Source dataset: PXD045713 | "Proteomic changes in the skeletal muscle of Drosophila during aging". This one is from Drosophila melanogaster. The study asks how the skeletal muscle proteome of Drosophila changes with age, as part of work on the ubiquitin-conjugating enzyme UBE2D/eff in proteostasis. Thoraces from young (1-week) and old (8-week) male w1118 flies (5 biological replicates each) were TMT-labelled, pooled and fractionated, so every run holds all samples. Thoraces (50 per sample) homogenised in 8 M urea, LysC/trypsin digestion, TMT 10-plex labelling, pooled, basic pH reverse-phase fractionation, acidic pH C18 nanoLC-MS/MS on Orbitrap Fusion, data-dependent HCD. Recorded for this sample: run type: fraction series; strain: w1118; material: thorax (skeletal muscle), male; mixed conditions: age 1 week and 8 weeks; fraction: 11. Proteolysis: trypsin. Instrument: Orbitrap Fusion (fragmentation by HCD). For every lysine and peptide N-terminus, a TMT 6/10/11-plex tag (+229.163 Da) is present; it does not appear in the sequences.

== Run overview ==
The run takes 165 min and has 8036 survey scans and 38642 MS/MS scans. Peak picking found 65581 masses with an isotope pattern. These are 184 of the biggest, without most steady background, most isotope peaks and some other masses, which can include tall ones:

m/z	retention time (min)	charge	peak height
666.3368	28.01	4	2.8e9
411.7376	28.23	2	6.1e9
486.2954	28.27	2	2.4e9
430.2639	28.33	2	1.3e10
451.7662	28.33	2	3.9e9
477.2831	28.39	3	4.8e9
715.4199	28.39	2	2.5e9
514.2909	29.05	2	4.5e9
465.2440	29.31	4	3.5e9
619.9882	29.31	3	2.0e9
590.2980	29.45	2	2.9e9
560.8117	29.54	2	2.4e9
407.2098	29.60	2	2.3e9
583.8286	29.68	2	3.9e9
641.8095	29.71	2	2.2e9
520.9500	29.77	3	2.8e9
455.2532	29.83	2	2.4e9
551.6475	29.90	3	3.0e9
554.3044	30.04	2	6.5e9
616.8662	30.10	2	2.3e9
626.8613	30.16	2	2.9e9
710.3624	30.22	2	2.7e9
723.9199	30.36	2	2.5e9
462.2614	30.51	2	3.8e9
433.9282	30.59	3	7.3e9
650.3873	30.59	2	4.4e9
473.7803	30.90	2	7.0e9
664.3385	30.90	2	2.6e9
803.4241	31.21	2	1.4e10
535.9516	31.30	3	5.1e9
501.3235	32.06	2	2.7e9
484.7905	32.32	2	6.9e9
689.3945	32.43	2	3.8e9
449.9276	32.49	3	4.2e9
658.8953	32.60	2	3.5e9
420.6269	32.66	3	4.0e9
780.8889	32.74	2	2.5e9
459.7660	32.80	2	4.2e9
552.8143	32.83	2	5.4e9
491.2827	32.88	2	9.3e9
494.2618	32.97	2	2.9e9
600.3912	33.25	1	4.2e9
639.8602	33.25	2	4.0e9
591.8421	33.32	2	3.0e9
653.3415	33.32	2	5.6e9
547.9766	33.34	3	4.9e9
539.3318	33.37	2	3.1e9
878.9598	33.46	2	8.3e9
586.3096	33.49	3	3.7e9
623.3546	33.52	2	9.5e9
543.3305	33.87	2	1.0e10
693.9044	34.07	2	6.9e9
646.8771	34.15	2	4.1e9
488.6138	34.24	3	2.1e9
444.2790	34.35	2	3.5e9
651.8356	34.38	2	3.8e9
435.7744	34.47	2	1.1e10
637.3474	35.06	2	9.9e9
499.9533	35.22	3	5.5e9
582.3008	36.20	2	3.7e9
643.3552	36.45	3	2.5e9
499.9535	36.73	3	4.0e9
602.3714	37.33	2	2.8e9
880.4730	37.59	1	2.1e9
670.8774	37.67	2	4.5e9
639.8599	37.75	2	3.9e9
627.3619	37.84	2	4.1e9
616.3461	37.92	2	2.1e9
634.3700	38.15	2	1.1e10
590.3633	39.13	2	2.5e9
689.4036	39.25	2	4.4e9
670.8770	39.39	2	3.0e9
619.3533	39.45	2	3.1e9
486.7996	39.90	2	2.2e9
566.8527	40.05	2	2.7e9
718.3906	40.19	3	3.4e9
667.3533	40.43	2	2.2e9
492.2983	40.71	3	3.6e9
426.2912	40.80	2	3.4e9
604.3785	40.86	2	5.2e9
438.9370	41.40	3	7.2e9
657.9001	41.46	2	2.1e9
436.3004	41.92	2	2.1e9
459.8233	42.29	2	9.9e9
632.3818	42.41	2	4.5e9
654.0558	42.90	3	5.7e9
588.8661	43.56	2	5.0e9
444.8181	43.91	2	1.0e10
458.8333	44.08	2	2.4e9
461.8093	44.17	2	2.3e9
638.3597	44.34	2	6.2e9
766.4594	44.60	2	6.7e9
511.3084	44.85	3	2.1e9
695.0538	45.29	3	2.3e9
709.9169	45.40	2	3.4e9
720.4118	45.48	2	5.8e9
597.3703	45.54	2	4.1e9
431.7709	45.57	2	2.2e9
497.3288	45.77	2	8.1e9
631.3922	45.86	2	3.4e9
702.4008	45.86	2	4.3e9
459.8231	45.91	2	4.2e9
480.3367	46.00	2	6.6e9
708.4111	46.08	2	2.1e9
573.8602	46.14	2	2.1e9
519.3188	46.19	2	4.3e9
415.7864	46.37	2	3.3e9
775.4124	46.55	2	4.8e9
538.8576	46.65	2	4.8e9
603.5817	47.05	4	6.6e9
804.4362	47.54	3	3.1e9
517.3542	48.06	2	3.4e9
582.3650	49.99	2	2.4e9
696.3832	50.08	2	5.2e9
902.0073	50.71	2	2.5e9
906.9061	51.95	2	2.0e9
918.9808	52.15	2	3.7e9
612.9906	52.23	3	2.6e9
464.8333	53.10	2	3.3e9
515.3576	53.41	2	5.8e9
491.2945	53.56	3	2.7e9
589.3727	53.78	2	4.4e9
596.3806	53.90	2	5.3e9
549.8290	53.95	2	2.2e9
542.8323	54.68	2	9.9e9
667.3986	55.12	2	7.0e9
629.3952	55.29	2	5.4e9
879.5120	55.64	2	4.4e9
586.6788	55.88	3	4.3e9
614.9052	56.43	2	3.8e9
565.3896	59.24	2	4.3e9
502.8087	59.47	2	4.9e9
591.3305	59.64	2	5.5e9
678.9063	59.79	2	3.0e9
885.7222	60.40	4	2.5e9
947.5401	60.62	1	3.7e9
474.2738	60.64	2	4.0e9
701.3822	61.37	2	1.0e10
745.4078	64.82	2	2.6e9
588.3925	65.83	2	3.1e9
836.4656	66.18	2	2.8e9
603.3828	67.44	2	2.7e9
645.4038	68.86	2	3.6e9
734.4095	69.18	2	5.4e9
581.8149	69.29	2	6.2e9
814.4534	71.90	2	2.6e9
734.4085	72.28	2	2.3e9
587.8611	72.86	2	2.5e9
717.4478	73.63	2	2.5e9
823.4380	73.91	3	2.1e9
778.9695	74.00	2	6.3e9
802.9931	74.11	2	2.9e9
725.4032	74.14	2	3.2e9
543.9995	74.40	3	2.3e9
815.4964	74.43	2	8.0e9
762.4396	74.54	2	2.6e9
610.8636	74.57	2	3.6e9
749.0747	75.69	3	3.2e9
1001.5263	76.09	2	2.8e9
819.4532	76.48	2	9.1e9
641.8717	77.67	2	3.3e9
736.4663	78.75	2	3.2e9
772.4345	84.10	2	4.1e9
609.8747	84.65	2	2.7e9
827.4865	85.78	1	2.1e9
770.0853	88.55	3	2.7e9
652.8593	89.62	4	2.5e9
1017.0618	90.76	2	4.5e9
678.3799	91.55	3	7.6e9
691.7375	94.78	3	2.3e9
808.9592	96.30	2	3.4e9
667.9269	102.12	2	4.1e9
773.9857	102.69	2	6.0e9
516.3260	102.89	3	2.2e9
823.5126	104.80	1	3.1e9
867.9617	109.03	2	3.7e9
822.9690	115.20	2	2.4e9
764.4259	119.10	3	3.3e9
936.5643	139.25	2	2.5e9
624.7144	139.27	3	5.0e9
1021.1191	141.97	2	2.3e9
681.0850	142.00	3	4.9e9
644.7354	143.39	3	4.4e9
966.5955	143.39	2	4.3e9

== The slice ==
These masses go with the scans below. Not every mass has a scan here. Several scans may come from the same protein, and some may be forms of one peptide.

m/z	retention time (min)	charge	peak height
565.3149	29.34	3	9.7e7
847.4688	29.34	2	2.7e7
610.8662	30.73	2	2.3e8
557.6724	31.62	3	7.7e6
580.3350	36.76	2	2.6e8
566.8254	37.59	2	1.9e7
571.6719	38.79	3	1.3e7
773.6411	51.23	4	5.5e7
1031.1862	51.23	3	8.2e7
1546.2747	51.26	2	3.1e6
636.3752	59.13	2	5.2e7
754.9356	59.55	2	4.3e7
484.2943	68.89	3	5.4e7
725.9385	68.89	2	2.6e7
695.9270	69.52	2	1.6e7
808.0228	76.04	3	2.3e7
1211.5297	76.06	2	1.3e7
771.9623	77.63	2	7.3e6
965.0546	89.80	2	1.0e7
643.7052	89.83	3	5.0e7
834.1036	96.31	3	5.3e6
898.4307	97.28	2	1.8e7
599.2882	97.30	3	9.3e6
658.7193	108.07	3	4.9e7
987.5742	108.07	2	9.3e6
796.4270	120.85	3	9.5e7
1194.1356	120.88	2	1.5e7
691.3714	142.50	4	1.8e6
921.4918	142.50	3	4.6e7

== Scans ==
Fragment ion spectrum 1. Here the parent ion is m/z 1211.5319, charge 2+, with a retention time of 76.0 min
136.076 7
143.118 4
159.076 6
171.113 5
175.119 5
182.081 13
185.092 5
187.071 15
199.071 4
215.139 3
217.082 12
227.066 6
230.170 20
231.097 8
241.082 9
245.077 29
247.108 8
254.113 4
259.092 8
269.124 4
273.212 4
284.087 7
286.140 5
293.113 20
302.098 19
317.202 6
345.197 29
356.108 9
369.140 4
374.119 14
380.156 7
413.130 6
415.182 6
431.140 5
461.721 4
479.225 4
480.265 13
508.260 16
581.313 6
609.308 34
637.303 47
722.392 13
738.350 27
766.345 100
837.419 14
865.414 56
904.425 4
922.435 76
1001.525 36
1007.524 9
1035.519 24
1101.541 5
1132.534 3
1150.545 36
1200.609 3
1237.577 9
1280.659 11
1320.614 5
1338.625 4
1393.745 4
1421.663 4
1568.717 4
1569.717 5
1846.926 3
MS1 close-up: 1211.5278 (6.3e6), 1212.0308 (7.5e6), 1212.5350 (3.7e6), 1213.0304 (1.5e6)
Candidate: DYEEVGIDSTTELGEDEEY
Match probability: 99%
Assigned peaks: 182.08: y1 | 345.20: b1 | 508.26: b2 | 637.30: b3 | 766.35: b4 | 865.41: b5 | 922.44: b6 | 1035.52: b7 | 1150.55: b8 | 1237.58: b9 | 1338.63: b10 | 1568.72: b12 | 293.11: y2-H2O | 904.43: b6-H2O | 1132.53: b8-H2O | 1320.61: b10-H2O | 1421.66: b11-H2O | 317.20: a1 | 480.27: a2 | 609.31: a3 | 738.35: a4 | 837.42: a5 | 1007.52: a7 | 143.12: internal-GI-CO | 159.08: internal-GE-CO | 171.11: internal-GI | 187.07: internal-GE | 217.08: internal-ED-CO | 227.07: internal-ED-H2O | 231.10: internal-TE | 241.08: internal-EE-H2O | 245.08: internal-ED | 259.09: internal-EE | 284.09: internal-GED-H2O | 286.14: internal-EVG | 302.10: internal-GED | 356.11: internal-EDE-H2O | 374.12: internal-EDE | 415.18: internal-EEVG | 431.14: internal-GEDE | 136.08: imm(Y) | 230.17: cleaved tag | 1569.72: b12 M+1

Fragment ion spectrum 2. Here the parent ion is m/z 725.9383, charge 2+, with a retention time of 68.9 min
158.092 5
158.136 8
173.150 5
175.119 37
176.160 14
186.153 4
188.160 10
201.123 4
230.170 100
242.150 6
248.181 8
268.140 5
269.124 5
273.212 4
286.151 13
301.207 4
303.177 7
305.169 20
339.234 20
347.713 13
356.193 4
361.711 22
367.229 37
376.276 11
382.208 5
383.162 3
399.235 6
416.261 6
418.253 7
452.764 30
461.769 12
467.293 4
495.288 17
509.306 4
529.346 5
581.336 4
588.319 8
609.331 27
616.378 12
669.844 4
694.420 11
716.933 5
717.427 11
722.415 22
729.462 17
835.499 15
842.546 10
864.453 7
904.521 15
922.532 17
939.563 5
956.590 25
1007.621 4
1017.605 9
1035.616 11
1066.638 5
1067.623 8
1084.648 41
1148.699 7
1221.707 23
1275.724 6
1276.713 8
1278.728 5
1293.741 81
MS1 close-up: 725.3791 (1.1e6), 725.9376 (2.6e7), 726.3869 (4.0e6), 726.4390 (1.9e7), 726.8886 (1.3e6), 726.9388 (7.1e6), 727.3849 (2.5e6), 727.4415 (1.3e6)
Candidate: HQNILSLLQR
Match probability: 99%
Assigned peaks: 175.12: y1 | 303.18: y2 | 416.26: y3 | 529.35: y4 | 616.38: y5 | 729.46: y6 | 842.55: y7 | 956.59: y8 | 1084.65: y9 | 367.23: b1 | 495.29: b2 | 609.33: b3 | 722.42: b4 | 835.50: b5 | 418.25: b5²⁺ | 922.53: b6 | 461.77: b6²⁺ | 1035.62: b7 | 1148.70: b8 | 158.09: y1-NH3 | 286.15: y2-NH3 | 399.24: y3-NH3 | 939.56: y8-NH3 | 1066.64: y9-H2O | 1067.62: y9-NH3 | 904.52: b6-H2O | 452.76: b6-H2O²⁺ | 1017.61: b7-H2O | 509.31: b7-H2O²⁺ | 339.23: a1 | 467.29: a2 | 581.34: a3 | 694.42: a4 | 1007.62: a7 | 716.93: p-H2O²⁺ | 717.43: p-NH3²⁺ | 201.12: internal-LS | 242.15: internal-LQ | 356.19: internal-QNI | 230.17: cleaved tag

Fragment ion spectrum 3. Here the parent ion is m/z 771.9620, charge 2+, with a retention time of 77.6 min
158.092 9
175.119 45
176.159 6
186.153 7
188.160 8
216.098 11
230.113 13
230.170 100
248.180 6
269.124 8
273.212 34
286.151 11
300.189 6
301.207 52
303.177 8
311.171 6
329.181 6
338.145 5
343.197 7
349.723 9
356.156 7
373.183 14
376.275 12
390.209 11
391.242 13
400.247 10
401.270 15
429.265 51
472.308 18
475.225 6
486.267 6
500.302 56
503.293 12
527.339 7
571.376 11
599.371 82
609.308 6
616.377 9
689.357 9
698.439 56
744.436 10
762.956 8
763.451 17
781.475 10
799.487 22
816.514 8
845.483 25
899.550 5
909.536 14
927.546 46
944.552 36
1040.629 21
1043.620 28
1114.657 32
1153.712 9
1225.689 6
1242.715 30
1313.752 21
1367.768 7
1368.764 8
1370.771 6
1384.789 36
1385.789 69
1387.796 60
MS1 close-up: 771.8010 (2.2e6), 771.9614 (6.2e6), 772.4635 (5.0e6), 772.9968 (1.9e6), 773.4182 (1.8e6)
Candidate: AQAVVTQILSQR
Match probability: 99%
Assigned peaks: 175.12: y1 | 303.18: y2 | 390.21: y3 | 503.29: y4 | 616.38: y5 | 744.44: y6 | 845.48: y7 | 944.55: y8 | 1043.62: y9 | 1114.66: y10 | 1242.72: y11 | 301.21: b1 | 429.27: b2 | 500.30: b3 | 599.37: b4 | 698.44: b5 | 799.49: b6 | 927.55: b7 | 1040.63: b8 | 1153.71: b9 | 158.09: y1-NH3 | 286.15: y2-NH3 | 373.18: y3-NH3 | 486.27: y4-NH3 | 1225.69: y11-NH3 | 781.48: b6-H2O | 909.54: b7-H2O | 273.21: a1 | 401.27: a2 | 472.31: a3 | 571.38: a4 | 899.55: a7 | 762.96: p-H2O²⁺ | 763.45: p-NH3²⁺ | 216.10: internal-SQ | 230.11: internal-TQ | 300.19: internal-VVT | 311.17: internal-VTQ-H2O | 329.18: internal-VTQ | 343.20: internal-TQI | 230.17: cleaved tag

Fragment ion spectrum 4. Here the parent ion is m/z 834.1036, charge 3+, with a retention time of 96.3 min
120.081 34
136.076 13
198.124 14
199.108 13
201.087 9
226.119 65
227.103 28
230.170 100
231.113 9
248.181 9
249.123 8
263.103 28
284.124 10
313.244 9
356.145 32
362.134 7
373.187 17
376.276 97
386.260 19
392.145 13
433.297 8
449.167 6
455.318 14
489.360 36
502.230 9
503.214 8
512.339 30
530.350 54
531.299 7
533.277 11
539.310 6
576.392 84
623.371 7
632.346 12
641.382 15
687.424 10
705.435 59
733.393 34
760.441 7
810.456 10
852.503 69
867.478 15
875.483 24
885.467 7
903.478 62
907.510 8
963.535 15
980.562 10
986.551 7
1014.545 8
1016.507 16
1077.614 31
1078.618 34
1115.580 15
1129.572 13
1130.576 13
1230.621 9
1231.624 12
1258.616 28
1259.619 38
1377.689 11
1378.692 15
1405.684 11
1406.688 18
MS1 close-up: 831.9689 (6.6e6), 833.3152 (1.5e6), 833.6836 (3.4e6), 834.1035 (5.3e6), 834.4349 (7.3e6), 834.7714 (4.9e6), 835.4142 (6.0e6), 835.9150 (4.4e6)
Candidate: TSDVTPEGVYESVFTEPGK
Match probability: 95%
Assigned peaks: 376.28: y1 | 433.30: y2 | 530.35: y3 | 760.44: y5 | 907.51: y6 | 533.28: b3 | 632.35: b4 | 733.39: b5 | 1016.51: b8 | 1115.58: b9 | 512.34: y3-H2O | 641.38: y4-H2O | 284.12: internal-PEG | 120.08: imm(F) | 136.08: imm(Y) | 230.17: cleaved tag

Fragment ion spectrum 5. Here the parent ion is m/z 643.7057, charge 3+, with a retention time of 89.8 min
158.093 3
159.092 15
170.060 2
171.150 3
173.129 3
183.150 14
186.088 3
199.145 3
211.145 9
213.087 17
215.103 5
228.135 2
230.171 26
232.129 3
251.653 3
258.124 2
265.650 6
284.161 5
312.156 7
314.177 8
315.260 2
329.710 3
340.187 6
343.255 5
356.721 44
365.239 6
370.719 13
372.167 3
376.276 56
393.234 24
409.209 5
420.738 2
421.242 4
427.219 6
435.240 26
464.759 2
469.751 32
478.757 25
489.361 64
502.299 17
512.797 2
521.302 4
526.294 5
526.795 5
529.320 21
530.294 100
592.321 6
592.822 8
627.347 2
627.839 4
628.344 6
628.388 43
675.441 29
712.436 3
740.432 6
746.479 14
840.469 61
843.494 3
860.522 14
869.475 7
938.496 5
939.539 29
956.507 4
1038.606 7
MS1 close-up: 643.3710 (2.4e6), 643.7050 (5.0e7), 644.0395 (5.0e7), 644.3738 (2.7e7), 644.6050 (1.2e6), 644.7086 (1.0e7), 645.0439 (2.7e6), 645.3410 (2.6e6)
Candidate: YHPLESINAWLK
Match probability: 99%
Assigned peaks: 376.28: y1 | 489.36: y2 | 675.44: y3 | 746.48: y4 | 860.52: y5 | 393.23: b1 | 530.29: b2 | 265.65: b2²⁺ | 627.35: b3 | 314.18: b3²⁺ | 740.43: b4 | 370.72: b4²⁺ | 869.48: b5 | 435.24: b5²⁺ | 956.51: b6 | 478.76: b6²⁺ | 592.32: b8²⁺ | 627.84: b9²⁺ | 329.71: y3-NH3²⁺ | 843.49: y5-NH3 | 938.50: b6-H2O | 469.75: b6-H2O²⁺ | 526.29: b7-H2O²⁺ | 365.24: a1 | 502.30: a2 | 712.44: a4 | 158.09: internal-NA-CO | 183.15: internal-PL-CO | 186.09: internal-NA | 211.15: internal-PL | 228.14: internal-IN | 258.12: internal-AW | 340.19: internal-PLE | 372.17: internal-NAW | 427.22: internal-PLES | 159.09: imm(W) | 230.17: cleaved tag | 526.80: b7-H2O²⁺ M+1 | 592.82: b8²⁺ M+1 | 628.34: b9²⁺ M+1

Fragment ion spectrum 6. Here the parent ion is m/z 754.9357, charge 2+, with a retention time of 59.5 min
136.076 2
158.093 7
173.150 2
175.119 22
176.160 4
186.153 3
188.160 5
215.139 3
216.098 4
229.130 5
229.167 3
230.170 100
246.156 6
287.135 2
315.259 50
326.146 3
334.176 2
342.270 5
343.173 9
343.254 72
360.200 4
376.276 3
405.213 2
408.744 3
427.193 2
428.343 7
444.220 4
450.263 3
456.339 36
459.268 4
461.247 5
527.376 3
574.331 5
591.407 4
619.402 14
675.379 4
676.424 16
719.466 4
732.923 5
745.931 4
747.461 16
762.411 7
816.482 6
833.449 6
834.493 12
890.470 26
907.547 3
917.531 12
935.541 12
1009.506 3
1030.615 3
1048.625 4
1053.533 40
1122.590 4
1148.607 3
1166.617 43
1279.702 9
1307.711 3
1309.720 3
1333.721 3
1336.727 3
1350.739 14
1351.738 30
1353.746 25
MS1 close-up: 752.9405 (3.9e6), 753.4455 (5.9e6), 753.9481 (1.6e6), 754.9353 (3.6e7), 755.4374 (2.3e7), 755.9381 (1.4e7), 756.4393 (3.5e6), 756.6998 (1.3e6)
Candidate: IIYGASTLTNAR
Match probability: 99%
Assigned peaks: 175.12: y1 | 246.16: y2 | 360.20: y3 | 461.25: y4 | 574.33: y5 | 675.38: y6 | 762.41: y7 | 833.45: y8 | 890.47: y9 | 1053.53: y10 | 1166.62: y11 | 343.25: b1 | 456.34: b2 | 619.40: b3 | 676.42: b4 | 747.46: b5 | 834.49: b6 | 935.54: b7 | 1048.63: b8 | 158.09: y1-NH3 | 229.13: y2-NH3 | 343.17: y3-NH3 | 444.22: y4-NH3 | 1148.61: y11-H2O | 816.48: b6-H2O | 917.53: b7-H2O | 1030.62: b8-H2O | 315.26: a1 | 428.34: a2 | 591.41: a3 | 719.47: a5 | 907.55: a7 | 745.93: p-H2O²⁺ | 215.14: internal-TL | 216.10: internal-TN | 287.14: internal-TNA | 334.18: internal-IYG | 405.21: internal-IYGA | 136.08: imm(Y) | 230.17: cleaved tag

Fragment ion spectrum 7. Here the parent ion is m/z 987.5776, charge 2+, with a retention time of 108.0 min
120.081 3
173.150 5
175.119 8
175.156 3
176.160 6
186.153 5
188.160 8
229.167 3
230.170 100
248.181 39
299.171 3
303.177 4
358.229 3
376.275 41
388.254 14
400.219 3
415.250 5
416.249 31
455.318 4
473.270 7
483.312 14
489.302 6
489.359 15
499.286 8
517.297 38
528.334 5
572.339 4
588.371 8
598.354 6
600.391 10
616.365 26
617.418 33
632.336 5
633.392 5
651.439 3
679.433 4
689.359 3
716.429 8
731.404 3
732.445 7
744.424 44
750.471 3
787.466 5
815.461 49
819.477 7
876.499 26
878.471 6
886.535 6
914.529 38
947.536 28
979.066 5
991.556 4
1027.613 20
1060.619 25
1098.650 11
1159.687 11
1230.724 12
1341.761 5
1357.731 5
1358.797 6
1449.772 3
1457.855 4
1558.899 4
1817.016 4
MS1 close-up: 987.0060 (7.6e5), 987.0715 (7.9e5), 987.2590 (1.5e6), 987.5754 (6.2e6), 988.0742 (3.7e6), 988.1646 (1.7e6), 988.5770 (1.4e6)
Candidate: WTVQAVLAGSDQLK
Match probability: 99%
Assigned peaks: 376.28: y1 | 489.36: y2 | 617.42: y3 | 732.45: y4 | 819.48: y5 | 876.50: y6 | 947.54: y7 | 1060.62: y8 | 1159.69: y9 | 1230.72: y10 | 1457.86: y12 | 1558.90: y13 | 416.25: b1 | 517.30: b2 | 616.37: b3 | 744.42: b4 | 815.46: b5 | 914.53: b6 | 1027.61: b7 | 1098.65: b8 | 1357.73: b11 | 600.39: y3-NH3 | 1341.76: y11-NH3 | 499.29: b2-H2O | 598.35: b3-H2O | 388.25: a1 | 489.30: a2 | 588.37: a3 | 716.43: a4 | 787.47: a5 | 886.54: a6 | 979.07: p-NH3²⁺ | 299.17: internal-VQA | 400.22: internal-TVQA | 230.17: cleaved tag

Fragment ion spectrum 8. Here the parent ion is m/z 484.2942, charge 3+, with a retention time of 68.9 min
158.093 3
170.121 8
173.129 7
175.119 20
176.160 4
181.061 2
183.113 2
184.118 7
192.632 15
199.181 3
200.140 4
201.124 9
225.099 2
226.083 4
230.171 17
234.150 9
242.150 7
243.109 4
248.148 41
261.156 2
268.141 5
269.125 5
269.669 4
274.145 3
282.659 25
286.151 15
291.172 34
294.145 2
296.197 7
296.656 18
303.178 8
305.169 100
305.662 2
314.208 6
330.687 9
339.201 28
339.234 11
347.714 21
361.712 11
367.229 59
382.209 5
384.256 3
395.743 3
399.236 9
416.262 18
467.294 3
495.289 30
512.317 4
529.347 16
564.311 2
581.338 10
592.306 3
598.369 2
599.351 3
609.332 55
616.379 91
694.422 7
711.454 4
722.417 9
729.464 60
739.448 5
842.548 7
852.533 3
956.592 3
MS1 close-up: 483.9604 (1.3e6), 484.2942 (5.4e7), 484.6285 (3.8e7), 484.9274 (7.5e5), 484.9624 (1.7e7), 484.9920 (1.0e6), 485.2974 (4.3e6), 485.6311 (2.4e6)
The same neutral mass as scan 2, at another charge and at about the same time. The peaks in common include that scan's y1, y2, y3, y4, y5, y6, y7 and y8.
Candidate: HQNILSLLQR
Match probability: 99%
Assigned peaks: 175.12: y1 | 303.18: y2 | 416.26: y3 | 529.35: y4 | 616.38: y5 | 729.46: y6 | 842.55: y7 | 956.59: y8 | 367.23: b1 | 184.12: b1²⁺ | 495.29: b2 | 248.15: b2²⁺ | 609.33: b3 | 305.17: b3²⁺ | 722.42: b4 | 361.71: b4²⁺ | 158.09: y1-NH3 | 286.15: y2-NH3 | 399.24: y3-NH3 | 512.32: y4-NH3 | 598.37: y5-H2O | 599.35: y5-NH3 | 711.45: y6-H2O | 592.31: b3-NH3 | 296.66: b3-NH3²⁺ | 339.23: a1 | 467.29: a2 | 581.34: a3 | 694.42: a4 | 173.13: internal-LS-CO | 183.11: internal-LS-H2O | 201.12: internal-LS | 242.15: internal-LQ | 243.11: internal-QN | 296.20: internal-ILS-H2O | 314.21: internal-ILS | 230.17: cleaved tag

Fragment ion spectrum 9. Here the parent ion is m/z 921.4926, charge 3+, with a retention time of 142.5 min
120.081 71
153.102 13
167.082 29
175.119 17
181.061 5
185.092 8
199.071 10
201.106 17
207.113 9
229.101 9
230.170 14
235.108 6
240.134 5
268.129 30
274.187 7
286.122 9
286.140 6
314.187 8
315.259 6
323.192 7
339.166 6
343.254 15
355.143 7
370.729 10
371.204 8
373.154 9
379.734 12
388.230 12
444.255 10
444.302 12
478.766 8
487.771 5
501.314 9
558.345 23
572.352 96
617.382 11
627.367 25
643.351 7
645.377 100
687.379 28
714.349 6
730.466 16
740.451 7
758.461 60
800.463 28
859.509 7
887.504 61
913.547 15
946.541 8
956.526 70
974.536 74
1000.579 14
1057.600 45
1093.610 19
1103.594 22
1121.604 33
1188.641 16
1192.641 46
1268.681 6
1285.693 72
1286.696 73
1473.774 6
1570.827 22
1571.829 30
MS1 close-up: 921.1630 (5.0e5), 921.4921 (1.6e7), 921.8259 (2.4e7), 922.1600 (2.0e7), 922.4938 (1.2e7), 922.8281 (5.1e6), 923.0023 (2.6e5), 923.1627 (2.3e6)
Candidate: LTNSIESFAPSTPMGSLLDALNVR
Match probability: 99%
Assigned peaks: 175.12: y1 | 274.19: y2 | 388.23: y3 | 501.31: y4 | 572.35: y5 | 687.38: y6 | 800.46: y7 | 913.55: y8 | 1000.58: y9 | 1057.60: y10 | 1188.64: y11 | 1285.69: y12 | 643.35: y12²⁺ | 1473.77: y14 | 1570.83: y15 | 343.25: b1 | 444.30: b2 | 558.35: b3 | 645.38: b4 | 758.46: b5 | 887.50: b6 | 974.54: b7 | 1121.60: b8 | 1192.64: b9 | 371.20: y3-NH3 | 627.37: b4-H2O | 740.45: b5-H2O | 956.53: b7-H2O | 1103.59: b8-H2O | 315.26: a1 | 617.38: a4 | 730.47: a5 | 859.51: a6 | 946.54: a7 | 1093.61: a8 | 167.08: internal-PS-H2O | 185.09: internal-PS | 201.11: internal-PM-CO | 207.11: internal-SF-CO | 229.10: internal-PM | 235.11: internal-SF | 268.13: internal-PST-H2O | 286.12: internal-PMG | 286.14: internal-PST | 373.15: internal-PMGS | 120.08: imm(F) | 230.17: cleaved tag | 1286.70: y12 M+1 | 1571.83: y15 M+1

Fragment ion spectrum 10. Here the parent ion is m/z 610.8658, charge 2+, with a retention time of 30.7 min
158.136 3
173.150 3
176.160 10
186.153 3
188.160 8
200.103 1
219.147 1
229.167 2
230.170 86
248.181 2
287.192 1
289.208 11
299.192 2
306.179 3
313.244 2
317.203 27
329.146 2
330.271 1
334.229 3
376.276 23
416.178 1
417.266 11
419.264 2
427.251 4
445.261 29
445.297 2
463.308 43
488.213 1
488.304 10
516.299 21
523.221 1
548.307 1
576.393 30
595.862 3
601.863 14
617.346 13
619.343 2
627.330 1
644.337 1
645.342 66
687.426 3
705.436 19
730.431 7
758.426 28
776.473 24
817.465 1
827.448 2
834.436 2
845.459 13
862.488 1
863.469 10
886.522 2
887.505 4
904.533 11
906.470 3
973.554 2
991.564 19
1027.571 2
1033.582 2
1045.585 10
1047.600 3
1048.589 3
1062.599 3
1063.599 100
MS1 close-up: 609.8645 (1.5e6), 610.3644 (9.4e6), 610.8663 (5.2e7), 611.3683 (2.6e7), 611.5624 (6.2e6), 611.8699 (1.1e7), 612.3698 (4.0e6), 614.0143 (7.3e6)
Candidate: SQAEISK
Match probability: 99%
Assigned peaks: 376.28: y1 | 463.31: y2 | 576.39: y3 | 705.44: y4 | 776.47: y5 | 904.53: y6 | 317.20: b1 | 445.26: b2 | 516.30: b3 | 645.34: b4 | 758.43: b5 | 845.46: b6 | 445.30: y2-H2O | 687.43: y4-H2O | 886.52: y6-H2O | 887.51: y6-NH3 | 427.25: b2-H2O | 627.33: b4-H2O | 827.45: b6-H2O | 289.21: a1 | 417.27: a2 | 488.30: a3 | 617.35: a4 | 730.43: a5 | 817.47: a6 | 601.86: p-H2O²⁺ | 200.10: internal-QA | 329.15: internal-QAE | 230.17: cleaved tag

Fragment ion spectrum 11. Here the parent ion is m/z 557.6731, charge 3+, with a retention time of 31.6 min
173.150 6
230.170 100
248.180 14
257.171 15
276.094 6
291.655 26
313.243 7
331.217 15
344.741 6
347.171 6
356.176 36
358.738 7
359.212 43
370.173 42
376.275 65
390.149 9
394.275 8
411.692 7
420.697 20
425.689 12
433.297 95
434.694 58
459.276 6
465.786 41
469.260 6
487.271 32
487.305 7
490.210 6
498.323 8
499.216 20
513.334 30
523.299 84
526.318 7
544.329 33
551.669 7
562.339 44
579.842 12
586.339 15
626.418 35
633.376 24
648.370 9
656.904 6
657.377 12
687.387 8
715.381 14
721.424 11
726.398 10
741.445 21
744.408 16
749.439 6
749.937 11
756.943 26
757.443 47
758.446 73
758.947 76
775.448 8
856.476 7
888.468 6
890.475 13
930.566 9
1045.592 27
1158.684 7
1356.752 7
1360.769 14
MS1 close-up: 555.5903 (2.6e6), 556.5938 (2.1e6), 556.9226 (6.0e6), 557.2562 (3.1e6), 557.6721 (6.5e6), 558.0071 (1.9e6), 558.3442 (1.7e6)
Candidate: EKVDDLHK
Match probability: 99%
Assigned peaks: 376.28: y1 | 513.33: y2 | 257.17: y2²⁺ | 626.42: y3 | 741.45: y4 | 856.48: y5 | 656.90: y7²⁺ | 359.21: b1 | 358.74: b2²⁺ | 930.57: b4 | 465.79: b4²⁺ | 1045.59: b5 | 523.30: b5²⁺ | 1158.68: b6 | 579.84: b6²⁺ | 648.37: b7²⁺ | 331.22: a1 | 551.67: p-H2O³⁺ | 687.39: internal-KVDD | 230.17: cleaved tag

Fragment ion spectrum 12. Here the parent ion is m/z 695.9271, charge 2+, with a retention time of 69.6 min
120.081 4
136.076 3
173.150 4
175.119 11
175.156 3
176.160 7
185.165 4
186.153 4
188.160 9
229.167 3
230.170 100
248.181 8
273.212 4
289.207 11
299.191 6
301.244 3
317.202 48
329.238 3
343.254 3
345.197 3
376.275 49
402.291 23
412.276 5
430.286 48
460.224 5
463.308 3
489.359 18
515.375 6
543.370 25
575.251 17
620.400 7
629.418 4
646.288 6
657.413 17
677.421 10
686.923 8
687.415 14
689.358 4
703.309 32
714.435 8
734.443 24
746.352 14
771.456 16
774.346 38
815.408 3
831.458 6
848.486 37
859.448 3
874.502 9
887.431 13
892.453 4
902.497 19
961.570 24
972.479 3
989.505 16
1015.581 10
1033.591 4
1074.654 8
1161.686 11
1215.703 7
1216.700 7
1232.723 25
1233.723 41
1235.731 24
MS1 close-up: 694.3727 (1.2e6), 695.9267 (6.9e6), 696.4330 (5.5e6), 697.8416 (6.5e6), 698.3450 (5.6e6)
Candidate: SIINGGMLK
Match probability: 99%
Assigned peaks: 376.28: y1 | 489.36: y2 | 620.40: y3 | 677.42: y4 | 734.44: y5 | 848.49: y6 | 961.57: y7 | 1074.65: y8 | 317.20: b1 | 430.29: b2 | 543.37: b3 | 657.41: b4 | 714.44: b5 | 771.46: b6 | 902.50: b7 | 1015.58: b8 | 831.46: y6-NH3 | 412.28: b2-H2O | 289.21: a1 | 402.29: a2 | 515.38: a3 | 629.42: a4 | 874.50: a7 | 686.92: p-H2O²⁺ | 687.42: p-NH3²⁺ | 230.17: cleaved tag

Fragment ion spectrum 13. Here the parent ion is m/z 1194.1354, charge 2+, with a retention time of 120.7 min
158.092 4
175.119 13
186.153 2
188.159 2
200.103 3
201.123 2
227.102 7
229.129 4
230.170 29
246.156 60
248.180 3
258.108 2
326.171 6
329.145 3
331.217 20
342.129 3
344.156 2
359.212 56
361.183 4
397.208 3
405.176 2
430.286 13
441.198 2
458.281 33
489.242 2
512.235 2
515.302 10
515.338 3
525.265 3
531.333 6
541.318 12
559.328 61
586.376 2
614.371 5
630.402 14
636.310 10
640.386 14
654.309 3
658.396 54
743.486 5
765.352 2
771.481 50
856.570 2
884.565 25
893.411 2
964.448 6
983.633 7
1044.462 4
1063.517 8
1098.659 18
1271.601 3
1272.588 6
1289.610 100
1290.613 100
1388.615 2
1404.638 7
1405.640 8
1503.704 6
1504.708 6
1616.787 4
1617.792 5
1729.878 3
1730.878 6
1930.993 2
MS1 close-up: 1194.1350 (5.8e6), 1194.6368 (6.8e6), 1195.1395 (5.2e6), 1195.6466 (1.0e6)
Candidate: EVTVLLVDPEVAQEFQDAR
Match probability: 99%
Assigned peaks: 175.12: y1 | 246.16: y2 | 361.18: y3 | 489.24: y4 | 636.31: y5 | 765.35: y6 | 893.41: y7 | 964.45: y8 | 1063.52: y9 | 1289.61: y11 | 1404.64: y12 | 1503.70: y13 | 1616.79: y14 | 1729.88: y15 | 359.21: b1 | 458.28: b2 | 559.33: b3 | 658.40: b4 | 771.48: b5 | 884.57: b6 | 983.63: b7 | 1098.66: b8 | 158.09: y1-NH3 | 229.13: y2-NH3 | 344.16: y3-NH3 | 1271.60: y11-H2O | 1272.59: y11-NH3 | 541.32: b3-H2O | 640.39: b4-H2O | 331.22: a1 | 430.29: a2 | 531.33: a3 | 630.40: a4 | 743.49: a5 | 856.57: a6 | 200.10: internal-AQ | 201.12: internal-VT | 227.10: internal-PE | 258.11: internal-QE | 326.17: internal-PEV | 329.15: internal-AQE | 342.13: internal-DPE | 397.21: internal-PEVA | 405.18: internal-QEF | 441.20: internal-VDPE | 525.27: internal-PEVAQ | 654.31: internal-PEVAQE | 230.17: cleaved tag | 1290.61: y11 M+1 | 1405.64: y12 M+1 | 1504.71: y13 M+1 | 1617.79: y14 M+1 | 1730.88: y15 M+1

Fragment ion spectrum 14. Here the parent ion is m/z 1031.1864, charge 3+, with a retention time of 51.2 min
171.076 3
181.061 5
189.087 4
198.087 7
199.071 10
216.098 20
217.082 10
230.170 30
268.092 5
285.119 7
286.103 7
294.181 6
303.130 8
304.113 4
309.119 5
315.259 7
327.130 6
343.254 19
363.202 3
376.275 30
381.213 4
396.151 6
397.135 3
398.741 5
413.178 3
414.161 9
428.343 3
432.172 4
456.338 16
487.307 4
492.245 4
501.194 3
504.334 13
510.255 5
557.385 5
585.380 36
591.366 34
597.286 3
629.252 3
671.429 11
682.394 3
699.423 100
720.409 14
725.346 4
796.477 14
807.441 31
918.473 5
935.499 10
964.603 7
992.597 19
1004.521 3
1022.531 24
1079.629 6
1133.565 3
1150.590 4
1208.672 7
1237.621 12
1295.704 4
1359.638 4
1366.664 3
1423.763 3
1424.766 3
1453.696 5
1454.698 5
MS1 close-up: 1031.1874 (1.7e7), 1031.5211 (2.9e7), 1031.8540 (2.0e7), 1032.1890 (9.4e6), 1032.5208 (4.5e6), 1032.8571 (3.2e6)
Candidate: LLENPPVSESQSQSESQSQSESQK
Match probability: 99%
Assigned peaks: 376.28: y1 | 504.33: y2 | 591.37: y3 | 720.41: y4 | 807.44: y5 | 935.50: y6 | 1022.53: y7 | 1150.59: y8 | 1237.62: y9 | 1366.66: y10 | 1453.70: y11 | 343.25: b1 | 456.34: b2 | 585.38: b3 | 699.42: b4 | 796.48: b5 | 992.60: b7 | 1079.63: b8 | 1208.67: b9 | 1295.70: b10 | 1423.76: b11 | 487.31: y2-NH3 | 918.47: y6-NH3 | 1004.52: y7-H2O | 1133.57: y8-NH3 | 682.39: b4-NH3 | 315.26: a1 | 428.34: a2 | 557.39: a3 | 671.43: a4 | 964.60: a7 | 189.09: internal-SE-CO | 198.09: internal-SQ-H2O | 199.07: internal-SE-H2O | 216.10: internal-SQ | 217.08: internal-SE | 285.12: internal-SQS-H2O | 286.10: internal-SES-H2O | 294.18: internal-PPV | 303.13: internal-SQS | 304.11: internal-SES | 381.21: internal-PPVS | 432.17: internal-SESQ | 510.26: internal-PPVSE | 597.29: internal-PPVSES | 230.17: cleaved tag | 1424.77: b11 M+1 | 1454.70: y11 M+1

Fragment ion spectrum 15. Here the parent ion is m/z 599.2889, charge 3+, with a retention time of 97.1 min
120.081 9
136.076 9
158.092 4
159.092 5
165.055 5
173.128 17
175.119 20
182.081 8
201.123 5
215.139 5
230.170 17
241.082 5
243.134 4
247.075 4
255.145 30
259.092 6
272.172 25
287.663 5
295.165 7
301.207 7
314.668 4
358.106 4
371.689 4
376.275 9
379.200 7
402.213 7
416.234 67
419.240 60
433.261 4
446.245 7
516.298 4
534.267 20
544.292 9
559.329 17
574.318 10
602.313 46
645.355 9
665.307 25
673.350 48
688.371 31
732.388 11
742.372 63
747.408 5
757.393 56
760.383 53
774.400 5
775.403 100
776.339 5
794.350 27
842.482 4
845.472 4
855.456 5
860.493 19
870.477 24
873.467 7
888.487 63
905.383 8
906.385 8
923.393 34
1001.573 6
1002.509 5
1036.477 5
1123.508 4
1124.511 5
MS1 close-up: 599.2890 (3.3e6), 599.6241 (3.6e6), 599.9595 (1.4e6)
Candidate: ADWASIEEMDFPR
Match probability: 99%
Assigned peaks: 175.12: y1 | 272.17: y2 | 419.24: y3 | 534.27: y4 | 665.31: y5 | 794.35: y6 | 923.39: y7 | 1036.48: y8 | 1123.51: y9 | 301.21: b1 | 416.23: b2 | 602.31: b3 | 673.35: b4 | 760.38: b5 | 873.47: b6 | 1002.51: b7 | 158.09: y1-NH3 | 255.15: y2-NH3 | 402.21: y3-NH3 | 776.34: y6-H2O | 905.38: y7-H2O | 742.37: b5-H2O | 855.46: b6-H2O | 574.32: a3 | 645.36: a4 | 732.39: a5 | 845.47: a6 | 173.13: internal-SI-CO | 201.12: internal-SI | 215.14: internal-IE-CO | 241.08: internal-EE-H2O | 243.13: internal-IE | 247.08: internal-MD | 259.09: internal-EE | 120.08: imm(F) | 159.09: imm(W) | 230.17: cleaved tag | 906.39: y7-H2O M+1 | 1124.51: y9 M+1

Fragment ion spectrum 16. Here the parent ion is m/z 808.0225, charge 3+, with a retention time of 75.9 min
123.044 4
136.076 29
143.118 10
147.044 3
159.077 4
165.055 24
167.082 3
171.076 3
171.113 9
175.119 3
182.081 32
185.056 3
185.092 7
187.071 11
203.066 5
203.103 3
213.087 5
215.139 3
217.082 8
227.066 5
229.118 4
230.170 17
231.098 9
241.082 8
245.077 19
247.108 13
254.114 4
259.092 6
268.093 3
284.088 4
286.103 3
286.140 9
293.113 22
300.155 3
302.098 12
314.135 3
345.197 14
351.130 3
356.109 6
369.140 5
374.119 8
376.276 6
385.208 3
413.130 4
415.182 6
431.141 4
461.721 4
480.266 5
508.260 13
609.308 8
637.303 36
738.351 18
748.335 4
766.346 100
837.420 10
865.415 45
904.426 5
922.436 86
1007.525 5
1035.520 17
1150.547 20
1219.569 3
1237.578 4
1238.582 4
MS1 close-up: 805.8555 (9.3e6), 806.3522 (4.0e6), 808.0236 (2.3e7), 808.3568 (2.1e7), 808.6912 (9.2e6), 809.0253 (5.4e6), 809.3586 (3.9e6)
The same neutral mass as scan 1, in a different charge state and at about the same time. Shared peaks include scan 1's b3, b4, b5, b6, b7, b8, b9 and y1.
Candidate: DYEEVGIDSTTELGEDEEY
Match probability: 99%
Assigned peaks: 182.08: y1 | 345.20: b1 | 508.26: b2 | 637.30: b3 | 766.35: b4 | 865.42: b5 | 922.44: b6 | 1035.52: b7 | 1150.55: b8 | 1237.58: b9 | 293.11: y2-H2O | 748.34: b4-H2O | 904.43: b6-H2O | 1219.57: b9-H2O | 480.27: a2 | 609.31: a3 | 738.35: a4 | 837.42: a5 | 1007.53: a7 | 143.12: internal-GI-CO | 159.08: internal-GE-CO | 171.11: internal-GI | 185.06: internal-DS-H2O | 185.09: internal-TT-H2O | 187.07: internal-GE | 203.07: internal-DS | 203.10: internal-TT | 213.09: internal-TE-H2O | 217.08: internal-ED-CO | 227.07: internal-ED-H2O | 229.12: internal-EV | 231.10: internal-TE | 241.08: internal-EE-H2O | 245.08: internal-ED | 259.09: internal-EE | 284.09: internal-GED-H2O | 286.14: internal-EVG | 300.16: internal-ELG | 302.10: internal-GED | 356.11: internal-EDE-H2O | 374.12: internal-EDE | 385.21: internal-VGID | 415.18: internal-EEVG | 431.14: internal-GEDE | 136.08: imm(Y) | 230.17: cleaved tag | 1238.58: b9 M+1

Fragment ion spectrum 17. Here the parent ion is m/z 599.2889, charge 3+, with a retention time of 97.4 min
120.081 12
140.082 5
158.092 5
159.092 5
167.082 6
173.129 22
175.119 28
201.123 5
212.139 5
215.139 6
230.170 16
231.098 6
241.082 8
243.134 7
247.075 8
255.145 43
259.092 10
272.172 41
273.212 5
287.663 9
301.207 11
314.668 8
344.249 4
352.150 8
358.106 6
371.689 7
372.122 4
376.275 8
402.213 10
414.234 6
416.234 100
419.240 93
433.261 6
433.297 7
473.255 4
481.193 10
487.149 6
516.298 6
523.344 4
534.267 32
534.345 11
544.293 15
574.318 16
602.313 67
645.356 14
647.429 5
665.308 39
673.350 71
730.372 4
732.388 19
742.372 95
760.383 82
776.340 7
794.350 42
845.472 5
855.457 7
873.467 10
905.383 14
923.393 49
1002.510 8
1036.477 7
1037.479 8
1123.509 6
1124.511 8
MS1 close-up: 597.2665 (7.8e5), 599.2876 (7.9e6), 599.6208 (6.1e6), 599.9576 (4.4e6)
The same precursor as scan 15 and at about the same time. Recurring here: scan 15's y2, y3, y4, y5, y6, y7, y8 and y9.
Candidate: ADWASIEEMDFPR
Match probability: 99%
Assigned peaks: 175.12: y1 | 272.17: y2 | 419.24: y3 | 534.27: y4 | 665.31: y5 | 794.35: y6 | 923.39: y7 | 1036.48: y8 | 1123.51: y9 | 301.21: b1 | 416.23: b2 | 602.31: b3 | 673.35: b4 | 760.38: b5 | 873.47: b6 | 1002.51: b7 | 158.09: y1-NH3 | 255.15: y2-NH3 | 402.21: y3-NH3 | 776.34: y6-H2O | 905.38: y7-H2O | 742.37: b5-H2O | 855.46: b6-H2O | 273.21: a1 | 574.32: a3 | 645.36: a4 | 732.39: a5 | 845.47: a6 | 173.13: internal-SI-CO | 201.12: internal-SI | 215.14: internal-IE-CO | 231.10: internal-EE-CO | 241.08: internal-EE-H2O | 243.13: internal-IE | 247.08: internal-MD | 259.09: internal-EE | 120.08: imm(F) | 159.09: imm(W) | 230.17: cleaved tag | 1037.48: y8 M+1 | 1124.51: y9 M+1

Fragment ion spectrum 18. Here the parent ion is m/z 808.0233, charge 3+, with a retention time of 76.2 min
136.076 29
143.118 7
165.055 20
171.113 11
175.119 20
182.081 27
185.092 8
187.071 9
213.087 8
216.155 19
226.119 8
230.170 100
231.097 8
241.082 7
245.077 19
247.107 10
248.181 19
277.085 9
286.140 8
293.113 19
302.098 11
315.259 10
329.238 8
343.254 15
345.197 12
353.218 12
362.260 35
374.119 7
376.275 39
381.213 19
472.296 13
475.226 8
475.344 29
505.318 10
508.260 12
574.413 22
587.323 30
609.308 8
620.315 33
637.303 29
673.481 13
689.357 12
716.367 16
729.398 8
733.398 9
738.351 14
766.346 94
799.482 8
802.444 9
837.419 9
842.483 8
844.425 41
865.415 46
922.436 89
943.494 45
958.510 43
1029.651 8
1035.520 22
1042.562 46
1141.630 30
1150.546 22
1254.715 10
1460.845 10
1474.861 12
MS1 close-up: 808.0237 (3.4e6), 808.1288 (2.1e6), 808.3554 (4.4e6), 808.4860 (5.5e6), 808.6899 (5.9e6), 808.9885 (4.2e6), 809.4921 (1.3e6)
The same neutral mass as scan 1, in a different charge state and at about the same time. The peaks in common include scan 1's b2, b3, b4, b5, b6, b7, b8 and y1.
Candidate: DYEEVGIDSTTELGEDEEY
Match probability: 99%
Assigned peaks: 182.08: y1 | 345.20: b1 | 508.26: b2 | 637.30: b3 | 766.35: b4 | 865.42: b5 | 922.44: b6 | 1035.52: b7 | 1150.55: b8 | 293.11: y2-H2O | 609.31: a3 | 738.35: a4 | 837.42: a5 | 286.14: internal-EVG | 302.10: internal-GED | 374.12: internal-EDE | 136.08: imm(Y) | 230.17: cleaved tag

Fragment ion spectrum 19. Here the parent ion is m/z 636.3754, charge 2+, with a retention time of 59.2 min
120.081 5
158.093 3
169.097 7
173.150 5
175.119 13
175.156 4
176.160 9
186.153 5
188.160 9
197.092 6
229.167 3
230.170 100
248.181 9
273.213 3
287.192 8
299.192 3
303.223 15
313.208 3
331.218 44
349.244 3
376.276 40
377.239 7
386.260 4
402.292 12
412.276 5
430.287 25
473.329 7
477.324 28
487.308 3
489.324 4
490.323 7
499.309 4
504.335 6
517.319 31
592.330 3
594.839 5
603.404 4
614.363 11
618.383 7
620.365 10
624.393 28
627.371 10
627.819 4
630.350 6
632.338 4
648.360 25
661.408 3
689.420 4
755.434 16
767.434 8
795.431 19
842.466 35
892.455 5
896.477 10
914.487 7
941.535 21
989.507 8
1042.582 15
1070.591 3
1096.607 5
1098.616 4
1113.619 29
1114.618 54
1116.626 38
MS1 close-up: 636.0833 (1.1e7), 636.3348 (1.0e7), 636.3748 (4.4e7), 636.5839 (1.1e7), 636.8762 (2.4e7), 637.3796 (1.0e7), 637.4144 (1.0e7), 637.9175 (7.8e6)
Candidate: TVSMFTK
Match probability: 99%
Assigned peaks: 376.28: y1 | 477.32: y2 | 624.39: y3 | 755.43: y4 | 842.47: y5 | 941.54: y6 | 331.22: b1 | 430.29: b2 | 517.32: b3 | 648.36: b4 | 795.43: b5 | 896.48: b6 | 412.28: b2-H2O | 499.31: b3-H2O | 630.35: b4-H2O | 303.22: a1 | 402.29: a2 | 489.32: a3 | 620.37: a4 | 767.43: a5 | 627.37: p-H2O²⁺ | 120.08: imm(F) | 230.17: cleaved tag

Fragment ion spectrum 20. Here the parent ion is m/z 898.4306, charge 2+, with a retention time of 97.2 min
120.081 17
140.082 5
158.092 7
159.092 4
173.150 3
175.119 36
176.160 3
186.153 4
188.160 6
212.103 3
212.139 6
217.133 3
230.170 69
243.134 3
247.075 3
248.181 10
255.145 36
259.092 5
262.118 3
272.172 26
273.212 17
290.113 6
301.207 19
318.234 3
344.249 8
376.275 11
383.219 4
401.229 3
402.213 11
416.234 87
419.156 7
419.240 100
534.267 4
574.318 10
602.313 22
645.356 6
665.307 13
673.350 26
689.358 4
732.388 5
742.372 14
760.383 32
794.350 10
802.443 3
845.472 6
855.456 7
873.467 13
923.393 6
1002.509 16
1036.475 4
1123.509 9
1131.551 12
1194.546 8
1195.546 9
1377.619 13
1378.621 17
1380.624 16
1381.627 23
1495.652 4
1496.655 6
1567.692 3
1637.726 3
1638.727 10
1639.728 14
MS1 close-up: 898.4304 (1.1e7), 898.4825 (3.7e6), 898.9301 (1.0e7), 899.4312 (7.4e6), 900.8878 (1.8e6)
Same neutral mass as scan 15, at another charge and at about the same time. Recurring here: that scan's y2, y3, y4, y5, y6, y7, y8 and y9.
Candidate: ADWASIEEMDFPR
Match probability: 99%
Assigned peaks: 175.12: y1 | 272.17: y2 | 419.24: y3 | 534.27: y4 | 665.31: y5 | 794.35: y6 | 923.39: y7 | 1036.48: y8 | 1123.51: y9 | 1194.55: y10 | 1380.62: y11 | 1495.65: y12 | 301.21: b1 | 416.23: b2 | 602.31: b3 | 673.35: b4 | 760.38: b5 | 873.47: b6 | 1002.51: b7 | 1131.55: b8 | 1377.62: b10 | 158.09: y1-NH3 | 255.15: y2-NH3 | 401.23: y3-H2O | 402.21: y3-NH3 | 742.37: b5-H2O | 855.46: b6-H2O | 273.21: a1 | 574.32: a3 | 645.36: a4 | 732.39: a5 | 845.47: a6 | 243.13: internal-IE | 247.08: internal-MD | 259.09: internal-EE | 120.08: imm(F) | 159.09: imm(W) | 230.17: cleaved tag | 1195.55: y10 M+1 | 1378.62: b10 M+1 | 1381.63: y11 M+1 | 1496.66: y12 M+1

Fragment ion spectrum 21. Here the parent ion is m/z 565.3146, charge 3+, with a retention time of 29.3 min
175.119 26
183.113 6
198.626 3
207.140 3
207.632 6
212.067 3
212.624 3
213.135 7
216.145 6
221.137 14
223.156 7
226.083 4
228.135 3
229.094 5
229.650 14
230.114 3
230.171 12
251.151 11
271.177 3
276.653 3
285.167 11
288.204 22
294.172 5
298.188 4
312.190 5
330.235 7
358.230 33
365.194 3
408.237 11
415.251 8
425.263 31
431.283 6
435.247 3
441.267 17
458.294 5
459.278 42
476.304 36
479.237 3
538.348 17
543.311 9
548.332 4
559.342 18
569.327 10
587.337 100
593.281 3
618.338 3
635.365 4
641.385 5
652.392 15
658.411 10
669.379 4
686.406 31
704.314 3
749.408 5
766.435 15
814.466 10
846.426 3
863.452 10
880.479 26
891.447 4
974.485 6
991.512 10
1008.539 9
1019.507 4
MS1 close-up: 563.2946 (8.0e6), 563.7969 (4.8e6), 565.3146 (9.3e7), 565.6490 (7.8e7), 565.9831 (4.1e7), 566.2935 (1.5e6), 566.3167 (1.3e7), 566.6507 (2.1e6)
Candidate: QTQVQNNNLHIR
Match probability: 99%
Assigned peaks: 175.12: y1 | 288.20: y2 | 425.26: y3 | 213.14: y3²⁺ | 538.35: y4 | 652.39: y5 | 766.44: y6 | 880.48: y7 | 1008.54: y8 | 618.34: y10²⁺ | 358.23: b1 | 459.28: b2 | 587.34: b3 | 686.41: b4 | 814.47: b5 | 271.18: y2-NH3 | 408.24: y3-NH3 | 635.37: y5-NH3 | 749.41: y6-NH3 | 863.45: y7-NH3 | 991.51: y8-NH3 | 441.27: b2-H2O | 569.33: b3-H2O | 669.38: b4-NH3 | 330.24: a1 | 431.28: a2 | 559.34: a3 | 658.41: a4 | 223.16: internal-LH-CO | 228.14: internal-QV | 229.09: internal-NN | 230.11: internal-TQ | 251.15: internal-LH | 365.19: internal-NLH | 479.24: internal-NNLH | 230.17: cleaved tag

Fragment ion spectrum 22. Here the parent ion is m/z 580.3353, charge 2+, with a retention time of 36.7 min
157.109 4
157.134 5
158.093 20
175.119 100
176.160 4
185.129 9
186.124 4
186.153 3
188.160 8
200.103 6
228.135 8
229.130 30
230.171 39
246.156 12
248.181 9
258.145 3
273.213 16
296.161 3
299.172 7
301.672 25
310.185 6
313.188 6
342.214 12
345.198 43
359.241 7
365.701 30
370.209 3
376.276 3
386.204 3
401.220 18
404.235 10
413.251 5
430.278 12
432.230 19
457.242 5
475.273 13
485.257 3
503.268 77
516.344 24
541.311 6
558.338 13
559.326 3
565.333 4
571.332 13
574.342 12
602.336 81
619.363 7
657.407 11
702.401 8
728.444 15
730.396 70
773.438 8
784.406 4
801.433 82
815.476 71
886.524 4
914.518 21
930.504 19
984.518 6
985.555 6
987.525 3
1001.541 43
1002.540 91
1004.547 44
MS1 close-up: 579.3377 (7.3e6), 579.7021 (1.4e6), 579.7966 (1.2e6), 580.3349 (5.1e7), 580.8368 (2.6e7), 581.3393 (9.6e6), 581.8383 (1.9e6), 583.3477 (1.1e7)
Candidate: DSAVQALAR
Match probability: 99%
Assigned peaks: 175.12: y1 | 246.16: y2 | 359.24: y3 | 430.28: y4 | 558.34: y5 | 657.41: y6 | 728.44: y7 | 815.48: y8 | 345.20: b1 | 432.23: b2 | 503.27: b3 | 602.34: b4 | 730.40: b5 | 801.43: b6 | 914.52: b7 | 985.56: b8 | 157.11: y1-H2O | 158.09: y1-NH3 | 229.13: y2-NH3 | 342.21: y3-NH3 | 413.25: y4-NH3 | 541.31: y5-NH3 | 485.26: b3-H2O | 784.41: b6-NH3 | 404.24: a2 | 475.27: a3 | 574.34: a4 | 702.40: a5 | 773.44: a6 | 886.52: a7 | 571.33: p-H2O²⁺ | 157.13: internal-AL-CO | 185.13: internal-AL | 200.10: internal-QA | 228.14: internal-VQ | 258.15: internal-SAV | 299.17: internal-AVQ | 313.19: internal-QAL | 370.21: internal-AVQA | 386.20: internal-SAVQ | 230.17: cleaved tag

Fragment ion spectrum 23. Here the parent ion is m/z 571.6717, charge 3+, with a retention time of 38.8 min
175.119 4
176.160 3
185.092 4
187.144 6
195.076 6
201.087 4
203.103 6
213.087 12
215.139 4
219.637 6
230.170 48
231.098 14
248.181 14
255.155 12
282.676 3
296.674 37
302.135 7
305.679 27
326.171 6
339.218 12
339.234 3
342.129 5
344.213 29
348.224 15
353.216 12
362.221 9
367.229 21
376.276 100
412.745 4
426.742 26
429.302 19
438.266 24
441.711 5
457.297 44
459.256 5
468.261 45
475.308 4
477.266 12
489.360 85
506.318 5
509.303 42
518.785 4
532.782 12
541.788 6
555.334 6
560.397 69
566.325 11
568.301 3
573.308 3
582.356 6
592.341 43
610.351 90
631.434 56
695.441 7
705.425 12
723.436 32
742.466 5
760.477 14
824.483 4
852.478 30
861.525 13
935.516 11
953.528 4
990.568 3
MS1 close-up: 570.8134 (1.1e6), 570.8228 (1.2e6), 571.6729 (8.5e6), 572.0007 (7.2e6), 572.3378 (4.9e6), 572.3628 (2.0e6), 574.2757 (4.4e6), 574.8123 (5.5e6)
Candidate: HAATIETEAALK
Match probability: 99%
Assigned peaks: 376.28: y1 | 489.36: y2 | 560.40: y3 | 631.43: y4 | 760.48: y5 | 861.53: y6 | 990.57: y7 | 367.23: b1 | 438.27: b2 | 219.64: b2²⁺ | 509.30: b3 | 255.16: b3²⁺ | 610.35: b4 | 305.68: b4²⁺ | 723.44: b5 | 362.22: b5²⁺ | 852.48: b6 | 426.74: b6²⁺ | 953.53: b7 | 477.27: b7²⁺ | 541.79: b8²⁺ | 742.47: y5-H2O | 592.34: b4-H2O | 296.67: b4-H2O²⁺ | 705.43: b5-H2O | 353.22: b5-H2O²⁺ | 935.52: b7-H2O | 468.26: b7-H2O²⁺ | 532.78: b8-H2O²⁺ | 568.30: b9-H2O²⁺ | 339.23: a1 | 582.36: a4 | 695.44: a5 | 824.48: a6 | 187.14: internal-TI-CO | 201.09: internal-EA | 203.10: internal-ET-CO | 213.09: internal-ET-H2O | 215.14: internal-TI | 231.10: internal-ET | 302.14: internal-TEA | 230.17: cleaved tag

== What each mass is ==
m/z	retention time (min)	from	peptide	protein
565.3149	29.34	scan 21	QTQVQNNNLHIR	Acp36DE
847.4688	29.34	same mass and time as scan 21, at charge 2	QTQVQNNNLHIR	Acp36DE
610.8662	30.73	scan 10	SQAEISK	Acp36DE
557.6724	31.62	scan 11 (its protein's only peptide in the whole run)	EKVDDLHK	CG32795 (rests on one peptide)
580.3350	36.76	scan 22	DSAVQALAR	Zinc carboxypeptidase A 1 (Q9VCM8)
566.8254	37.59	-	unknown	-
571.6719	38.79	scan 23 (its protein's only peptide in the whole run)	HAATIETEAALK	brun (rests on one peptide)
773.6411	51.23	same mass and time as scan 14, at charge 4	LLENPPVSESQSQSESQSQSESQK	Acp36DE
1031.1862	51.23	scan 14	LLENPPVSESQSQSESQSQSESQK	Acp36DE
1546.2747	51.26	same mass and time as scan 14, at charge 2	LLENPPVSESQSQSESQSQSESQK	Acp36DE
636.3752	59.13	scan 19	TVSMFTK	Slh
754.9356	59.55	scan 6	IIYGASTLTNAR	Slh
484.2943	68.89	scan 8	HQNILSLLQR	Acp36DE
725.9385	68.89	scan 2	HQNILSLLQR	Acp36DE
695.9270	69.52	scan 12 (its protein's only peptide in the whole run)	SIINGGMLK	RPA3 (rests on one peptide)
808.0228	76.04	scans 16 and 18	DYEEVGIDSTTELGEDEEY	alphaTub85E
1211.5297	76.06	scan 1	DYEEVGIDSTTELGEDEEY	alphaTub85E
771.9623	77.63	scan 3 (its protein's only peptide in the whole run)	AQAVVTQILSQR	Drat (rests on one peptide)
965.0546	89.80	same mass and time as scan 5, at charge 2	YHPLESINAWLK	Zinc carboxypeptidase A 1 (Q9VCM8)
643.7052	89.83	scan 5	YHPLESINAWLK	Zinc carboxypeptidase A 1 (Q9VCM8)
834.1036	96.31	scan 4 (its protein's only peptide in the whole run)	TSDVTPEGVYESVFTEPGK	Acyl-coenzyme A oxidase (Q95TH0) (rests on one peptide)
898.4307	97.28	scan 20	ADWASIEEMDFPR	eIF3d1
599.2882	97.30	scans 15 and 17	ADWASIEEMDFPR	eIF3d1
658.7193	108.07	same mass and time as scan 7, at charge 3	WTVQAVLAGSDQLK	eIF3d1
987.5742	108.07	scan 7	WTVQAVLAGSDQLK	eIF3d1
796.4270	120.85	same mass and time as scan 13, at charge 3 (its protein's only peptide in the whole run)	EVTVLLVDPEVAQEFQDAR	anon-EST:Posey113 (rests on one peptide)
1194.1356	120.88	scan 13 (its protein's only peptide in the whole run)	EVTVLLVDPEVAQEFQDAR	anon-EST:Posey113 (rests on one peptide)
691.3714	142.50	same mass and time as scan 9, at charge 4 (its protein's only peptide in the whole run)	LTNSIESFAPSTPMGSLLDALNVR	Jwa (rests on one peptide)
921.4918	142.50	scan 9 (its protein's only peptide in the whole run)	LTNSIESFAPSTPMGSLLDALNVR	Jwa (rests on one peptide)

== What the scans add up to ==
- Scans 2, 8, 10, 14 and 21: 4 peptides of Accessory gland protein Acp36DE (Acp36DE, Q9V3R1). These scans cover residues 141-152, 223-246, 618-624 and 707-716 of its 912 residues.
- Scans 5 and 22: 2 peptides of Zinc carboxypeptidase A 1 (Dmel\CG4408, Q9VCM8). These scans cover residues 179-190 and 257-265 of its 479 residues.
- Scans 6 and 19: 2 peptides of Protein sly1 homolog (Slh, Q24179). These scans cover residues 502-508 and 608-619 of its 639 residues.
- Scans 7, 15, 17 and 20: 2 peptides of Eukaryotic translation initiation factor 3 subunit D-1 (eIF3d1, Q9VCK0). These scans cover residues 172-184 and 442-455 of its 560 residues.